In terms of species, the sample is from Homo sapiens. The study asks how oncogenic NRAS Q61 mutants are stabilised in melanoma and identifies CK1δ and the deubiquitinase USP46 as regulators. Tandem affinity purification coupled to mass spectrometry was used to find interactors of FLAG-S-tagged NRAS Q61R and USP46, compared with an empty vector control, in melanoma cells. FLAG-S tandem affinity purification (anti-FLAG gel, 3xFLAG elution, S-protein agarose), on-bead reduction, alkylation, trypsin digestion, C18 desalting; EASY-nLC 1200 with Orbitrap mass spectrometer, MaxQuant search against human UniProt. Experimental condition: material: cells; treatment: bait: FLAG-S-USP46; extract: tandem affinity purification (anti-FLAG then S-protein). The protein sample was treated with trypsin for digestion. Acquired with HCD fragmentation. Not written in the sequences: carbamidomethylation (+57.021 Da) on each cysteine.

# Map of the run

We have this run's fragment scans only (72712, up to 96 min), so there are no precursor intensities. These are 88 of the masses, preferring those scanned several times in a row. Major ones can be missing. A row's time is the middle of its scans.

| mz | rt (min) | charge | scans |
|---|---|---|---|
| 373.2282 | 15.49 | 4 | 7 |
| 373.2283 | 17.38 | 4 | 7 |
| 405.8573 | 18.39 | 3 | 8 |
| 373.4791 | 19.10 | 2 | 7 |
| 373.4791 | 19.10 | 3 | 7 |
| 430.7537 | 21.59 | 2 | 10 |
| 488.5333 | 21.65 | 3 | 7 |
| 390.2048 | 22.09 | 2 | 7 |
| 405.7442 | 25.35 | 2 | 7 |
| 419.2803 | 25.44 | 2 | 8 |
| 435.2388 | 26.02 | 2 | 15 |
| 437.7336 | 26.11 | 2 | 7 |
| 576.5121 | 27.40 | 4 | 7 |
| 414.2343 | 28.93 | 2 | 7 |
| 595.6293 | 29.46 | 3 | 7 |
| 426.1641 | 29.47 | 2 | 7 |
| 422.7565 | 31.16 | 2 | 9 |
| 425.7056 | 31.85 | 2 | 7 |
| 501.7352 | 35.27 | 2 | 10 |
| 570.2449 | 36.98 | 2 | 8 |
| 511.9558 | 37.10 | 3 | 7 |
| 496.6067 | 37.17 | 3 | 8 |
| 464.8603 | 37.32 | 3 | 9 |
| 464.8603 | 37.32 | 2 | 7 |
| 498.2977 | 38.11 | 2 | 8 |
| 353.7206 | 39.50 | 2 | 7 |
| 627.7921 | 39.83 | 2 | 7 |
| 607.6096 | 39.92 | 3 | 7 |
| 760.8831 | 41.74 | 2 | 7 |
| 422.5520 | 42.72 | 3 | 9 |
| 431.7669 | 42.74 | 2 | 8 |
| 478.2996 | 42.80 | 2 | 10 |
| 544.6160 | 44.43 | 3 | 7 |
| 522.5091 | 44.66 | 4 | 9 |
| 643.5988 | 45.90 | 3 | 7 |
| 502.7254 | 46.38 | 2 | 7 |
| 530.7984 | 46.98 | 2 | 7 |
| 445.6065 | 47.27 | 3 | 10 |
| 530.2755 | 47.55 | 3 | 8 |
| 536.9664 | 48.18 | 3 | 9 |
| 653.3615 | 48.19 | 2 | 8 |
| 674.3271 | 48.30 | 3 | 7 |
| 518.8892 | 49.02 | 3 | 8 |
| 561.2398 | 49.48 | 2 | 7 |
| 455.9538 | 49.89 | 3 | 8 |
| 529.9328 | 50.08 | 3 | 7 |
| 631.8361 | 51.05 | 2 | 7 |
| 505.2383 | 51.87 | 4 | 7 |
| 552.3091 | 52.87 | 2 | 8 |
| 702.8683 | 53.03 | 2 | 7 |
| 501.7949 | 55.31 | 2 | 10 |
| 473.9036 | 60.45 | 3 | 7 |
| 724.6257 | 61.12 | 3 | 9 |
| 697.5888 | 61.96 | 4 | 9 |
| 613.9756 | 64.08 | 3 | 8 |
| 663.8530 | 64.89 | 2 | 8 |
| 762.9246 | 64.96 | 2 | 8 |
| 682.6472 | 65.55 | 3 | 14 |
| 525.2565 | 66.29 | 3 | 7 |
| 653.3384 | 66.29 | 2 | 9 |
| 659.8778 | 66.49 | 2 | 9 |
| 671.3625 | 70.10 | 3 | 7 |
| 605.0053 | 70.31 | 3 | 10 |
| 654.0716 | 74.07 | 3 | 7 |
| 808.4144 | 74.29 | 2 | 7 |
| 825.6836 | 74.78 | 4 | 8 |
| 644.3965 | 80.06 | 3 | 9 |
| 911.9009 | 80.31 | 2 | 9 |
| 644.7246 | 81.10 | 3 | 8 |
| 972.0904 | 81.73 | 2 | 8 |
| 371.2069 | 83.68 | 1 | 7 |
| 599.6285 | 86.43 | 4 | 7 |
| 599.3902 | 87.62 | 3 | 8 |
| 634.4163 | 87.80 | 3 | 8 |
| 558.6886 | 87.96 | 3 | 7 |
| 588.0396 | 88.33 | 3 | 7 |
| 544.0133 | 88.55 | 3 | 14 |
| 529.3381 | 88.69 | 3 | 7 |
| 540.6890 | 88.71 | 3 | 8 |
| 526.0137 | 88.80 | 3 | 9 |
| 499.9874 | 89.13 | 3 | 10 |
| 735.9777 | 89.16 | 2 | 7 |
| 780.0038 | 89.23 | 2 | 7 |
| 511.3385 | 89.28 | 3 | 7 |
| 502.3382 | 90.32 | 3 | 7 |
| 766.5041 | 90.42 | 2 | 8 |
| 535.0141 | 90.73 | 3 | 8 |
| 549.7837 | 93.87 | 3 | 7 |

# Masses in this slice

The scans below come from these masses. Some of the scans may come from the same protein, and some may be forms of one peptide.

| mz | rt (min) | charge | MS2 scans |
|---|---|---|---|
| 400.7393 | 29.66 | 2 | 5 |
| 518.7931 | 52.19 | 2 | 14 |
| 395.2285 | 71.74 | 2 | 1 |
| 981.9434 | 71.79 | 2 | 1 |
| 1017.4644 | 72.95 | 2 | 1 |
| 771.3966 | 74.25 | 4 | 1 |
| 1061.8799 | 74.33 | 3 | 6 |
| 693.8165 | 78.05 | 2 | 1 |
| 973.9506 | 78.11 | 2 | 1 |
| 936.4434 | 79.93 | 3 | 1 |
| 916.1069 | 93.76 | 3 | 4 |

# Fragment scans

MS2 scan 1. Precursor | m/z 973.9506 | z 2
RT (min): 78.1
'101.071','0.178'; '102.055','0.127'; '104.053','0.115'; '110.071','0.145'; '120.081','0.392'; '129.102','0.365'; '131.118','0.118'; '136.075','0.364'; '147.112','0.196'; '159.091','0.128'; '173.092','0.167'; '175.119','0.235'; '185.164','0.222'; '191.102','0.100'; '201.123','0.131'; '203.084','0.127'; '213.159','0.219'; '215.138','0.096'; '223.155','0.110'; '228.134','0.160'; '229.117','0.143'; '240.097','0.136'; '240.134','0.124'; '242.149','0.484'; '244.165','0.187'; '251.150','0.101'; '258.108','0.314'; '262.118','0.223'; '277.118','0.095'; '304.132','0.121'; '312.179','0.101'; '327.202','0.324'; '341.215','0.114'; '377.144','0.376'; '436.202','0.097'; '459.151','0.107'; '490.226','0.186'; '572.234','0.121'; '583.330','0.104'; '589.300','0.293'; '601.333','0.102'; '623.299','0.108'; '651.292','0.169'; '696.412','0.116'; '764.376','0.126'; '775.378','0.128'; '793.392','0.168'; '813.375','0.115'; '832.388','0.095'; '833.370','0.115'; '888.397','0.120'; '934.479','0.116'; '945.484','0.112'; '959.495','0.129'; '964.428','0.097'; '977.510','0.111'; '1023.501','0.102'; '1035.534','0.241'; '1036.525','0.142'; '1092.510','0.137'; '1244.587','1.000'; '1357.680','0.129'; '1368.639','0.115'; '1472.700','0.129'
Suggested sequence: EKLCYVALDFEQEMAT
Chance of being right: 85%
From: Actin, cytoplasmic 2 (ACTG1, P63261) (or a close relative)
Explained peaks: y2 = 191.102, b6 = 793.392, b8 = 977.510, b11 = 1368.639, b13(2+) = 813.375, y2-18 = 173.092, y3-18 = 304.132, b2-18 = 240.134, b6-18 = 775.378, b8-18 = 959.495, a1 = 102.055, immonium Q = 101.071, immonium M = 104.053, immonium F = 120.081, immonium Y = 136.075

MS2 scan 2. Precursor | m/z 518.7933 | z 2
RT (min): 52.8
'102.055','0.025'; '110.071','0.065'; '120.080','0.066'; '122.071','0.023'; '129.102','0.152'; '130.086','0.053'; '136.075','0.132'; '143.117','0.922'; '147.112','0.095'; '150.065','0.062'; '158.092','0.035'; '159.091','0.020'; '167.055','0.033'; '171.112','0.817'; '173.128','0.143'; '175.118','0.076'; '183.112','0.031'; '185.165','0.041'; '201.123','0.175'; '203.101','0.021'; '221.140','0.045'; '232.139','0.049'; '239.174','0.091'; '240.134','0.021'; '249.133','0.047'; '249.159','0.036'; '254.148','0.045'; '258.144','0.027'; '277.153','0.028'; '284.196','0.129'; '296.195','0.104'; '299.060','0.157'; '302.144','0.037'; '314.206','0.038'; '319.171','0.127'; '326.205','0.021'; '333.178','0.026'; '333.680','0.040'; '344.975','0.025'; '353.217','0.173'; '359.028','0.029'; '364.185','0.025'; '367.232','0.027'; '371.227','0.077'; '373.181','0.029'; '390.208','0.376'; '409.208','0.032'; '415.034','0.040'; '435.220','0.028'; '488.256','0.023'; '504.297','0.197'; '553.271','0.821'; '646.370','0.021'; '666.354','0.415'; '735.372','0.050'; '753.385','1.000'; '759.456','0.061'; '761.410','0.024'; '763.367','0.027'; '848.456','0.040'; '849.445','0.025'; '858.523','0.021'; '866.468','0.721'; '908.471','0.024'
Suggested sequence: AVLSLYASGR
Chance of being right: 99%
From: Actin, cytoplasmic 2 (ACTG1, P63261) (or a close relative)
Explained peaks: y1 = 175.118, y2 = 232.139, y3 = 319.171, y4 = 390.208, y5 = 553.271, y6 = 666.354, y6(2+) = 333.680, y7 = 753.385, y8 = 866.468, b2 = 171.112, b3 = 284.196, b4 = 371.227, y1-17 = 158.092, y3-17 = 302.144, y4-17 = 373.181, y7-18 = 735.372, y8-18 = 848.456, y8-17 = 849.445, b4-18 = 353.217, a2 = 143.117, int. LS-28 = 173.128, int. LS-18 = 183.112, int. LS = 201.123, int. LY-28 = 249.159, int. LY = 277.153, int. LSL-18 = 296.195, int. LSL = 314.206, int. SLY = 364.185, int. SLYA = 435.220, immonium Y = 136.075

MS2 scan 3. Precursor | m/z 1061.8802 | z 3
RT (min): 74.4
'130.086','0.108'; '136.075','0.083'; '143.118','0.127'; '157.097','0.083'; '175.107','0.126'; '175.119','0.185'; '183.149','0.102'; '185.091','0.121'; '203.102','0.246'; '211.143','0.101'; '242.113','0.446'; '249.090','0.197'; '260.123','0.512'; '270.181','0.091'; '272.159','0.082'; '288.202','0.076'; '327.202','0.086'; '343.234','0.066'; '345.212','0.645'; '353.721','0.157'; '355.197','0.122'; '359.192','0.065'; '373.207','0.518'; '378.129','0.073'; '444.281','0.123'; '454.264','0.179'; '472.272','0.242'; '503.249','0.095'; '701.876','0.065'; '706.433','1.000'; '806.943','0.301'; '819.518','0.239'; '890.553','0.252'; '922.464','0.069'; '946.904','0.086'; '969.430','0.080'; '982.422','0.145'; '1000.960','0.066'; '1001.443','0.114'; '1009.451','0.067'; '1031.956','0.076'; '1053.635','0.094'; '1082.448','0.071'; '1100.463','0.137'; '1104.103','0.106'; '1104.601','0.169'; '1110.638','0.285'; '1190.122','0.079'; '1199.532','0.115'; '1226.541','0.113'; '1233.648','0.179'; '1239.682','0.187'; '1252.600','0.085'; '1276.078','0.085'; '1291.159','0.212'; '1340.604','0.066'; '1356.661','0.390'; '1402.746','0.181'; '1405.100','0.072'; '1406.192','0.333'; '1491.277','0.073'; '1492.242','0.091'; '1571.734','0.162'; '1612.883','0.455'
Suggested sequence: TTGIVMDSGDGVTHTVPIYEGYALPHAILR
Chance of being right: 99%
From: Actin, cytoplasmic 2 (ACTG1, P63261) (or a close relative)
Explained peaks: y1 = 175.119, y2 = 288.202, y6 = 706.433, y6(2+) = 353.721, y7 = 819.518, y8 = 890.553, y10 = 1110.638, y11 = 1239.682, y12 = 1402.746, y12(2+) = 701.876, y14 = 1612.883, y14(2+) = 806.943, y20(2+) = 1104.103, y22(2+) = 1190.122, y23(2+) = 1233.648, y24(2+) = 1291.159, b2 = 203.102, b3 = 260.123, b4 = 373.207, b5 = 472.272, b16 = 1571.734, b26(2+) = 1356.661, b2-18 = 185.091, b3-18 = 242.113, b4-18 = 355.197, b5-18 = 454.264, a2 = 175.107, a4 = 345.212, a5 = 444.281, int. GV = 157.097, int. PI-28 = 183.149, int. PI = 211.143, int. GIV = 270.181, int. TGI = 272.159, int. PIYE = 503.249, immonium Y = 136.075, y20(2+) 13C = 1104.601

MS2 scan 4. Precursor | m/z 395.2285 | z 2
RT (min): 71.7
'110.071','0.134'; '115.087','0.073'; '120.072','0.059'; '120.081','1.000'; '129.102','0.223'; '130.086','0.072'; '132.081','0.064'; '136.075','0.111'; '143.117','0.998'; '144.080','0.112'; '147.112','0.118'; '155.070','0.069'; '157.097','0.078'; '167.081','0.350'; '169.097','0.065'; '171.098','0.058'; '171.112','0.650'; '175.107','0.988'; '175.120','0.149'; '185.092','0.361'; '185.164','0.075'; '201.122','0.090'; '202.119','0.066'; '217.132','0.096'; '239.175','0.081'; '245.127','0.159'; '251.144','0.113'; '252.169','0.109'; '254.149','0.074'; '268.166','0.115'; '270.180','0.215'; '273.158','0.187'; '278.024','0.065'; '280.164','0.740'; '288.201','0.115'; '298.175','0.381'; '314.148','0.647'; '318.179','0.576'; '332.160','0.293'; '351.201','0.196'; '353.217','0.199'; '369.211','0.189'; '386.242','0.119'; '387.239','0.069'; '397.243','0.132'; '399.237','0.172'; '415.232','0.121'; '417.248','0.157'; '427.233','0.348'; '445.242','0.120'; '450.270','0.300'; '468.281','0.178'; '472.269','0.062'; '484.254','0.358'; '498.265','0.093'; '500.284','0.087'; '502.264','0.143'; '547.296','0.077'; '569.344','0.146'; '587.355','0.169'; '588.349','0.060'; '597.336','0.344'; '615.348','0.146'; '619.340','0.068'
Suggested sequence: AVFPSIVG
Chance of being right: 95%
From: Actin, cytoplasmic 2 (ACTG1, P63261) (or a close relative)
Explained peaks: y2 = 175.107, y5 = 472.269, y6 = 619.340, b2 = 171.112, b3 = 318.179, b4 = 415.232, b5 = 502.264, b6 = 615.348, y2-18 = 157.097, y3-18 = 270.180, b5-18 = 484.254, b6-18 = 597.336, a2 = 143.117, a4 = 387.239, a6 = 587.355, int. PSI-18 = 280.164, int. PSI = 298.175, int. FPS-18 = 314.148, int. FPS = 332.160, int. PSIV = 397.243, int. FPSI = 445.242, immonium F = 120.081

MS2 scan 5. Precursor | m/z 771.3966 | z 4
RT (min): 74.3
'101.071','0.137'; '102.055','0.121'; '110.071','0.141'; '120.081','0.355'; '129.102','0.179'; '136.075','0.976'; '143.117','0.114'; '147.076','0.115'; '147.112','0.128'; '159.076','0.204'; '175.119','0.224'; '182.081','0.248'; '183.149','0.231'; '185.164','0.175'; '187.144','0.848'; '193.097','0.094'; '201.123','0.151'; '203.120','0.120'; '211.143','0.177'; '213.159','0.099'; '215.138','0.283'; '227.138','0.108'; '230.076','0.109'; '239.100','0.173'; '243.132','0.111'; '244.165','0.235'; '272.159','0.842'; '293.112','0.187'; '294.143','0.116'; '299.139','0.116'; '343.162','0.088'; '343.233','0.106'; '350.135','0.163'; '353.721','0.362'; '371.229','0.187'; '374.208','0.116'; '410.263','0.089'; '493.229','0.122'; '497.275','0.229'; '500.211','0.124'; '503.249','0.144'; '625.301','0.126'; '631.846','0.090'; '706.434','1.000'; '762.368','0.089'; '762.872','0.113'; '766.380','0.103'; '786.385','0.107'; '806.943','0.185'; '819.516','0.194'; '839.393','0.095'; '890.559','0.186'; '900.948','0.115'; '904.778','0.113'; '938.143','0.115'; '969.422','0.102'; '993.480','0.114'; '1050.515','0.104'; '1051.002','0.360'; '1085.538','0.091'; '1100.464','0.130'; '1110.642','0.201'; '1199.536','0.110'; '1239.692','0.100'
Relative to scan 3, this peptide measures about 101.06 Da lighter. Recurring here: that scan's y1, y6, y6(2+), y7, y8, y10, y11 and y14(2+).
Suggested sequence: TGIVMDSGDGVTHTVPIYEGYALPHAILR
Chance of being right: 90%
From: Actin, cytoplasmic 2 (ACTG1, P63261) (or a close relative)
Explained peaks: y1 = 175.119, y6 = 706.434, y6(2+) = 353.721, y7 = 819.516, y7(2+) = 410.263, y8 = 890.559, y10 = 1110.642, y11 = 1239.692, y14(2+) = 806.943, y25(3+) = 904.778, b2 = 159.076, b3 = 272.159, b4 = 371.229, a3 = 244.165, a4 = 343.233, int. PI-28 = 183.149, int. IV-28 = 185.164, int. VT = 201.123, int. PI = 211.143, int. IV = 213.159, int. GDG = 230.076, int. YE = 293.112, int. YEG = 350.135, int. PIY = 374.208, int. PIYE = 503.249, immonium E = 102.055, immonium H = 110.071, immonium Y = 136.075

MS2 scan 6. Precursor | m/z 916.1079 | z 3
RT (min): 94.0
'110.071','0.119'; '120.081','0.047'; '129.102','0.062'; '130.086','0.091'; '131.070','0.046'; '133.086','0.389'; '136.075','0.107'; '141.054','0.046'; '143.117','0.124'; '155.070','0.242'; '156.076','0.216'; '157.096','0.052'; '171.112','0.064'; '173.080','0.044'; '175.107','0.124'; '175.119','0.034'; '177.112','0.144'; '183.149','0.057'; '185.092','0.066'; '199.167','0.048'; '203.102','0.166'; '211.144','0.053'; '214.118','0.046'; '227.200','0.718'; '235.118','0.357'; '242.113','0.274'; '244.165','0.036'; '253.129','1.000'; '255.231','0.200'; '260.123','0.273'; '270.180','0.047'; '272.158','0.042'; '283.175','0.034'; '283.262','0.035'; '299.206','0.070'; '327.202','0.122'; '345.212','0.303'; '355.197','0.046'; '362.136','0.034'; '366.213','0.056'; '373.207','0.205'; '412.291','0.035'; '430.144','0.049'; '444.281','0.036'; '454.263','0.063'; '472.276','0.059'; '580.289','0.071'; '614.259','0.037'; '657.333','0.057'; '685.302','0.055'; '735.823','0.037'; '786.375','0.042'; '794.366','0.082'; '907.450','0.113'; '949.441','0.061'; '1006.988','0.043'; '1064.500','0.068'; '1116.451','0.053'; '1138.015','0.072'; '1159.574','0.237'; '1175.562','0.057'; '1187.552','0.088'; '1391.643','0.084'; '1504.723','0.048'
Relative to scan 3, the neutral mass is about 437.32 Da lighter. The peaks in common include that scan's b2, b3, b4 and b5.
Suggested sequence: TTGIVM[Oxidation]DSGDGVTHTVPIYEGYALPH
Chance of being right: 99%
From: Actin, cytoplasmic 2 (ACTG1, P63261) (or a close relative)
Explained peaks: y1 = 156.076, y2 = 253.129, y3 = 366.213, y6 = 657.333, y7 = 786.375, y8 = 949.441, y10 = 1159.574, y10(2+) = 580.289, y19(2+) = 1006.988, y20(2+) = 1064.500, y21(2+) = 1138.015, y22(2+) = 1187.552, b2 = 203.102, b3 = 260.123, b4 = 373.207, b5 = 472.276, b16(2+) = 794.366, y2-18 = 235.118, b2-18 = 185.092, b3-18 = 242.113, b4-18 = 355.197, b5-18 = 454.263, b14-18(2+) = 685.302, b15-18(2+) = 735.823, a2 = 175.107, a4 = 345.212, a5 = 444.281, int. GV-28 = 129.102, int. GI-28 = 143.117, int. GV = 157.096, int. GI = 171.112, int. PI-28 = 183.149, int. PI = 211.144, int. GIV = 270.180, int. TGI = 272.158, int. VM[Oxidation]D = 362.136, immonium H = 110.071, immonium Y = 136.075

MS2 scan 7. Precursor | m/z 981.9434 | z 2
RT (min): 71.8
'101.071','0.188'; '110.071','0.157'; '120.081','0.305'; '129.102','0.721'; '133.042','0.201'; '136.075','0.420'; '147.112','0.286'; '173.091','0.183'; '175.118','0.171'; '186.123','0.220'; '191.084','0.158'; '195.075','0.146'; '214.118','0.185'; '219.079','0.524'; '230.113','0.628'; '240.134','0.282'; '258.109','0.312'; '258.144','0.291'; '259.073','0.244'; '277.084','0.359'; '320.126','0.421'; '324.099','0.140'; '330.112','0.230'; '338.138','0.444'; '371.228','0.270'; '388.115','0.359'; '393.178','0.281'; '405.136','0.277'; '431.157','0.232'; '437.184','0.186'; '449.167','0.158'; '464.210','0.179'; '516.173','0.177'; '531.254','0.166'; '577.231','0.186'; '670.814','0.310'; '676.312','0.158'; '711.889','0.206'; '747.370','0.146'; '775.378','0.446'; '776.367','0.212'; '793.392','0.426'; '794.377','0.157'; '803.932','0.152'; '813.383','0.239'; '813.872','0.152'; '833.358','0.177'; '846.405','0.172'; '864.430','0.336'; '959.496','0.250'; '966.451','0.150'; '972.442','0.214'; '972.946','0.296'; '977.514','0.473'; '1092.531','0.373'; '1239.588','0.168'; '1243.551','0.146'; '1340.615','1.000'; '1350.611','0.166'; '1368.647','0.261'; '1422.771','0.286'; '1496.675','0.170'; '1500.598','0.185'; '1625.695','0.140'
Against scan 1, the neutral mass is about 15.99 Da heavier. Shared peaks include that scan's b6, b8, b11 and b13(2+).
Suggested sequence: EKLCYVALDFEQEM[Oxidation]AT
Chance of being right: 99%
From: Actin, cytoplasmic 2 (ACTG1, P63261) (or a close relative)
Explained peaks: y3 = 338.138, b2 = 258.144, b3 = 371.228, b4 = 531.254, b6 = 793.392, b7 = 864.430, b8 = 977.514, b9 = 1092.531, b10 = 1239.588, b11 = 1368.647, b13(2+) = 813.383, y2-18 = 173.091, y3-18 = 320.126, y4-18 = 449.167, y5-18 = 577.231, b2-18 = 240.134, b5-18 = 676.312, b6-18 = 775.378, b6-17 = 776.367, b7-18 = 846.405, b8-18 = 959.496, prec-18(2+) = 972.946, int. M[Oxidation]A-28 = 191.084, int. M[Oxidation]A = 219.079, int. EQ-28 = 230.113, int. EQ = 258.109, int. EM[Oxidation]-18 = 259.073, int. EM[Oxidation] = 277.084, int. CY = 324.099, int. LCY = 437.184, immonium Q = 101.071, immonium F = 120.081, immonium C(cam) = 133.042, immonium Y = 136.075

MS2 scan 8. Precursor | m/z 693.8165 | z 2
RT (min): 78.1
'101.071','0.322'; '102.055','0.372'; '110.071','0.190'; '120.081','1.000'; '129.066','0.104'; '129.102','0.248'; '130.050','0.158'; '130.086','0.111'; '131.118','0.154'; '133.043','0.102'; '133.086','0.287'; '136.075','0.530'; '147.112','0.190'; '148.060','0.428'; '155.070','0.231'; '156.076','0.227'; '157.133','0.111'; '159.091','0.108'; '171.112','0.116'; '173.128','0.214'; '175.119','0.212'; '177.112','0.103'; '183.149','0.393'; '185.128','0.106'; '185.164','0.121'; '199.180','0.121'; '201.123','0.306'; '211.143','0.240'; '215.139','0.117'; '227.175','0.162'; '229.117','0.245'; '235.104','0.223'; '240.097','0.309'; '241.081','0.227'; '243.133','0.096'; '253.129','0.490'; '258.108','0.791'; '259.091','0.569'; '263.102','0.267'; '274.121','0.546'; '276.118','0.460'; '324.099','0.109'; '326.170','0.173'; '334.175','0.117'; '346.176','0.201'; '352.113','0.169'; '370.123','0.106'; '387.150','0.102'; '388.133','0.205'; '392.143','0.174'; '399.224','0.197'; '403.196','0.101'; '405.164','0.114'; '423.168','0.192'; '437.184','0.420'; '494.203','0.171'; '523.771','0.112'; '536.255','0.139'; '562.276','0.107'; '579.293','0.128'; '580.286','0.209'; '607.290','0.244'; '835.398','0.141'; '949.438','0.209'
Suggested sequence: LCYVALDFEQE
Chance of being right: 99%
From: Actin, cytoplasmic 2 (ACTG1, P63261) (or a close relative)
Explained peaks: y1 = 148.060, y2 = 276.118, y3 = 405.164, b2 = 274.121, b3 = 437.184, b4 = 536.255, b5 = 607.290, b7 = 835.398, y1-18 = 130.050, y2-18 = 258.108, y2-17 = 259.091, y3-18 = 387.150, y3-17 = 388.133, a5 = 579.293, int. YVA = 334.175, int. DFE = 392.143, int. VALD = 399.224, int. CYV = 423.168, int. CYVA = 494.203, immonium Q = 101.071, immonium E = 102.055, immonium F = 120.081, immonium C(cam) = 133.043, immonium Y = 136.075

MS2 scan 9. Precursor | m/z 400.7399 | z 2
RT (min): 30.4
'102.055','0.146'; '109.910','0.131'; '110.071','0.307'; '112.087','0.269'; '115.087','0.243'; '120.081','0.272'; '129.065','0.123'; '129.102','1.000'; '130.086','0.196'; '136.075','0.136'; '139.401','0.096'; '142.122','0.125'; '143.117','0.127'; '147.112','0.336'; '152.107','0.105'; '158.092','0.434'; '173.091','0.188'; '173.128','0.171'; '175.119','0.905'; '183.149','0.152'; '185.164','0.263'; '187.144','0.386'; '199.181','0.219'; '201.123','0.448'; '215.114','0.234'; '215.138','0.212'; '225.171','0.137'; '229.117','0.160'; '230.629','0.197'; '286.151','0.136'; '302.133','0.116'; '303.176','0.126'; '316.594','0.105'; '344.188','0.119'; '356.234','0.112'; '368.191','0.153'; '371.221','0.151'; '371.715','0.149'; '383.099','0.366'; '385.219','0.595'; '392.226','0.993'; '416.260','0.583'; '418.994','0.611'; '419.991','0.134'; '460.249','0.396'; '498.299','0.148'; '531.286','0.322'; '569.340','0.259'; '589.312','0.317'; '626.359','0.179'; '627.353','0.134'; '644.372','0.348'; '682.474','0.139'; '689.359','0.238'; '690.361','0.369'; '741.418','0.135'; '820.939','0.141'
Suggested sequence: RLDLAGR
Chance of being right: 90%
Next best: RLDIAGR, probability 10%
I/L variants: identical fragment masses.
From: Actin, cytoplasmic 2 (ACTG1, P63261) (or a close relative)
Explained peaks (best match): y1 = 175.119, y3 = 303.176, y4 = 416.260, y5 = 531.286, y6 = 644.372, b3 = 385.219, b4 = 498.299, b5 = 569.340, b6 = 626.359, y1-17 = 158.092, y2-17 = 215.114, y3-17 = 286.151, y6-17 = 627.353, b3-17 = 368.191, prec-17(2+) = 392.226, immonium R-17 = 112.087

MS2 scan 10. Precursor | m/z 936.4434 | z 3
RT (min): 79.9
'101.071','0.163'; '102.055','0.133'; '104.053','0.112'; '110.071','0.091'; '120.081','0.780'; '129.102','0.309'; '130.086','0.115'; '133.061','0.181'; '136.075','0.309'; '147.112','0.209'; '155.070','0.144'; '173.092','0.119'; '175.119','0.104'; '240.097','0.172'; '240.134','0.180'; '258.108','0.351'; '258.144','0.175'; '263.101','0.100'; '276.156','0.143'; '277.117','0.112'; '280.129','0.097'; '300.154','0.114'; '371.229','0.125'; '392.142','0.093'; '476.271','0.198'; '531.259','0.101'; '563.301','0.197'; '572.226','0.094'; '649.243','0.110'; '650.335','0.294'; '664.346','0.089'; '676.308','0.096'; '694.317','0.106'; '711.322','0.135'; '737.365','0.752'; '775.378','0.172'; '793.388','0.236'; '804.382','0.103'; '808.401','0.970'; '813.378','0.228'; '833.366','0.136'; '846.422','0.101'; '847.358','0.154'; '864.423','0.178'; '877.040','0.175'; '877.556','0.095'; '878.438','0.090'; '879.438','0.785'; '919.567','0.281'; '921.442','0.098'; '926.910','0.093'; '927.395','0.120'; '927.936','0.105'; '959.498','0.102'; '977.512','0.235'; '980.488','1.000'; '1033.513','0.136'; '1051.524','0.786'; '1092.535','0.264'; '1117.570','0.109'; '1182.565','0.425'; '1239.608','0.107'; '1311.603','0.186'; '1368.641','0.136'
Against scan 1, this peptide measures about 860.42 Da heavier. The peaks in common include scan 1's b6, b8, b11 and b13(2+). Moved by the same mass: that scan's y2 to 1051.524 (y11 here).
Suggested sequence: EKLCYVALDFEQEMATAASSSSLEK
Chance of being right: 99%
From: Actin, cytoplasmic 2 (ACTG1, P63261) (or a close relative)
Explained peaks: y1 = 147.112, y2 = 276.156, y4 = 476.271, y5 = 563.301, y6 = 650.335, y7 = 737.365, y8 = 808.401, y9 = 879.438, y10 = 980.488, y11 = 1051.524, y12 = 1182.565, y13 = 1311.603, b2 = 258.144, b3 = 371.229, b4 = 531.259, b5 = 694.317, b6 = 793.388, b7 = 864.423, b8 = 977.512, b9 = 1092.535, b10 = 1239.608, b11 = 1368.641, b13(2+) = 813.378, y1-18 = 129.102, y1-17 = 130.086, y11-18 = 1033.513, y14-18(2+) = 711.322, b2-18 = 240.134, b5-18 = 676.308, b6-18 = 775.378, b7-18 = 846.422, b8-18 = 959.498, a1 = 102.055, int. AT = 173.092, int. EQ-18 = 240.097, int. EQ = 258.108, int. DF = 263.101, int. FE = 277.117, int. ALD = 300.154, int. DFE = 392.142, immonium Q = 101.071, immonium M = 104.053, immonium F = 120.081, immonium Y = 136.075

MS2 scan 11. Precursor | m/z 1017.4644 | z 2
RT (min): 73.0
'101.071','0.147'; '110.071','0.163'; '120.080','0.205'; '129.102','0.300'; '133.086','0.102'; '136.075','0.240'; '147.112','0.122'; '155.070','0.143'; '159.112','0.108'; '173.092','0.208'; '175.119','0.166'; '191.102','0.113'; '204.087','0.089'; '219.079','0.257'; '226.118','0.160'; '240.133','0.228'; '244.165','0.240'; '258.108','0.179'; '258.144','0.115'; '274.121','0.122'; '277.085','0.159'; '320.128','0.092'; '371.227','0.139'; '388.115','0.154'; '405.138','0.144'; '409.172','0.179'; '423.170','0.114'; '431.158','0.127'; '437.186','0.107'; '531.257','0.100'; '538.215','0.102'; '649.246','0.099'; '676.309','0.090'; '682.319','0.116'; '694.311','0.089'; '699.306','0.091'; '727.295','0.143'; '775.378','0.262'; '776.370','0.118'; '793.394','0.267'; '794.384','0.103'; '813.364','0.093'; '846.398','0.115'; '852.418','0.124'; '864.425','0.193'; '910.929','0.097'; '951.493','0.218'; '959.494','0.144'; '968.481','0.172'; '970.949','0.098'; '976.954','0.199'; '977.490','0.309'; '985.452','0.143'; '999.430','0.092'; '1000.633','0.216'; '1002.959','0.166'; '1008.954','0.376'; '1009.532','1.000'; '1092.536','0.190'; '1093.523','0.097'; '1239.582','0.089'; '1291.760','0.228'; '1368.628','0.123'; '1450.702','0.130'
Relative to scan 7, the neutral mass is about 71.04 Da heavier. The peaks in common include that scan's b2, b3, b4, b6, b7, b9, b11 and b13(2+). Moved by the same mass: scan 7's y3 to 409.172 (y4 here).
Suggested sequence: EKLCYVALDFEQEM[Oxidation]ATA
Chance of being right: 99%
From: Actin, cytoplasmic 2 (ACTG1, P63261) (or a close relative)
Explained peaks: y2 = 191.102, y4 = 409.172, y5 = 538.215, b2 = 258.144, b3 = 371.227, b4 = 531.257, b5 = 694.311, b6 = 793.394, b7 = 864.425, b9 = 1092.536, b11 = 1368.628, b13(2+) = 813.364, y2-18 = 173.092, y6-17 = 649.246, b2-18 = 240.133, b5-18 = 676.309, b6-18 = 775.378, b6-17 = 776.370, b8-18 = 959.494, prec-17(2+) = 1008.954, int. M[Oxidation]AT = 320.128, int. CYV = 423.170, int. LCY = 437.186, immonium Q = 101.071, immonium F = 120.080, immonium Y = 136.075

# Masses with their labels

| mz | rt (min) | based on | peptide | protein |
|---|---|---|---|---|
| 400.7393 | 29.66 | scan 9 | RLDLAGR | ACTG1 (or a close relative) |
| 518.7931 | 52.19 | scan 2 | AVLSLYASGR | ACTG1 (or a close relative) |
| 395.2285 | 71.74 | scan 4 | AVFPSIVG | ACTG1 (or a close relative) |
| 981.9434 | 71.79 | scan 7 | EKLCYVALDFEQEM[Oxidation]AT | ACTG1 (or a close relative) |
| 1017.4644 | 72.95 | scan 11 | EKLCYVALDFEQEM[Oxidation]ATA | ACTG1 (or a close relative) |
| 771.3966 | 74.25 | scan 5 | TGIVMDSGDGVTHTVPIYEGYALPHAILR | ACTG1 (or a close relative) |
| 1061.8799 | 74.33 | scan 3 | TTGIVMDSGDGVTHTVPIYEGYALPHAILR | ACTG1 (or a close relative) |
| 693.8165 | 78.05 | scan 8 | LCYVALDFEQE | ACTG1 (or a close relative) |
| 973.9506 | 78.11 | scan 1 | EKLCYVALDFEQEMAT | ACTG1 (or a close relative) |
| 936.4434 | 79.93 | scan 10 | EKLCYVALDFEQEMATAASSSSLEK | ACTG1 (or a close relative) |
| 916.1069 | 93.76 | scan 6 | TTGIVM[Oxidation]DSGDGVTHTVPIYEGYALPH | ACTG1 (or a close relative) |

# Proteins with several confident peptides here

- Scans 1, 2, 3, 4, 5, 6, 7, 8, 9, 10 and 11: 10 peptides of Actin, cytoplasmic 2 (ACTG1, P63261). These scans cover residues 29-36, 138-183 and 214-238 of its 375 residues. Each could also come from a close relative.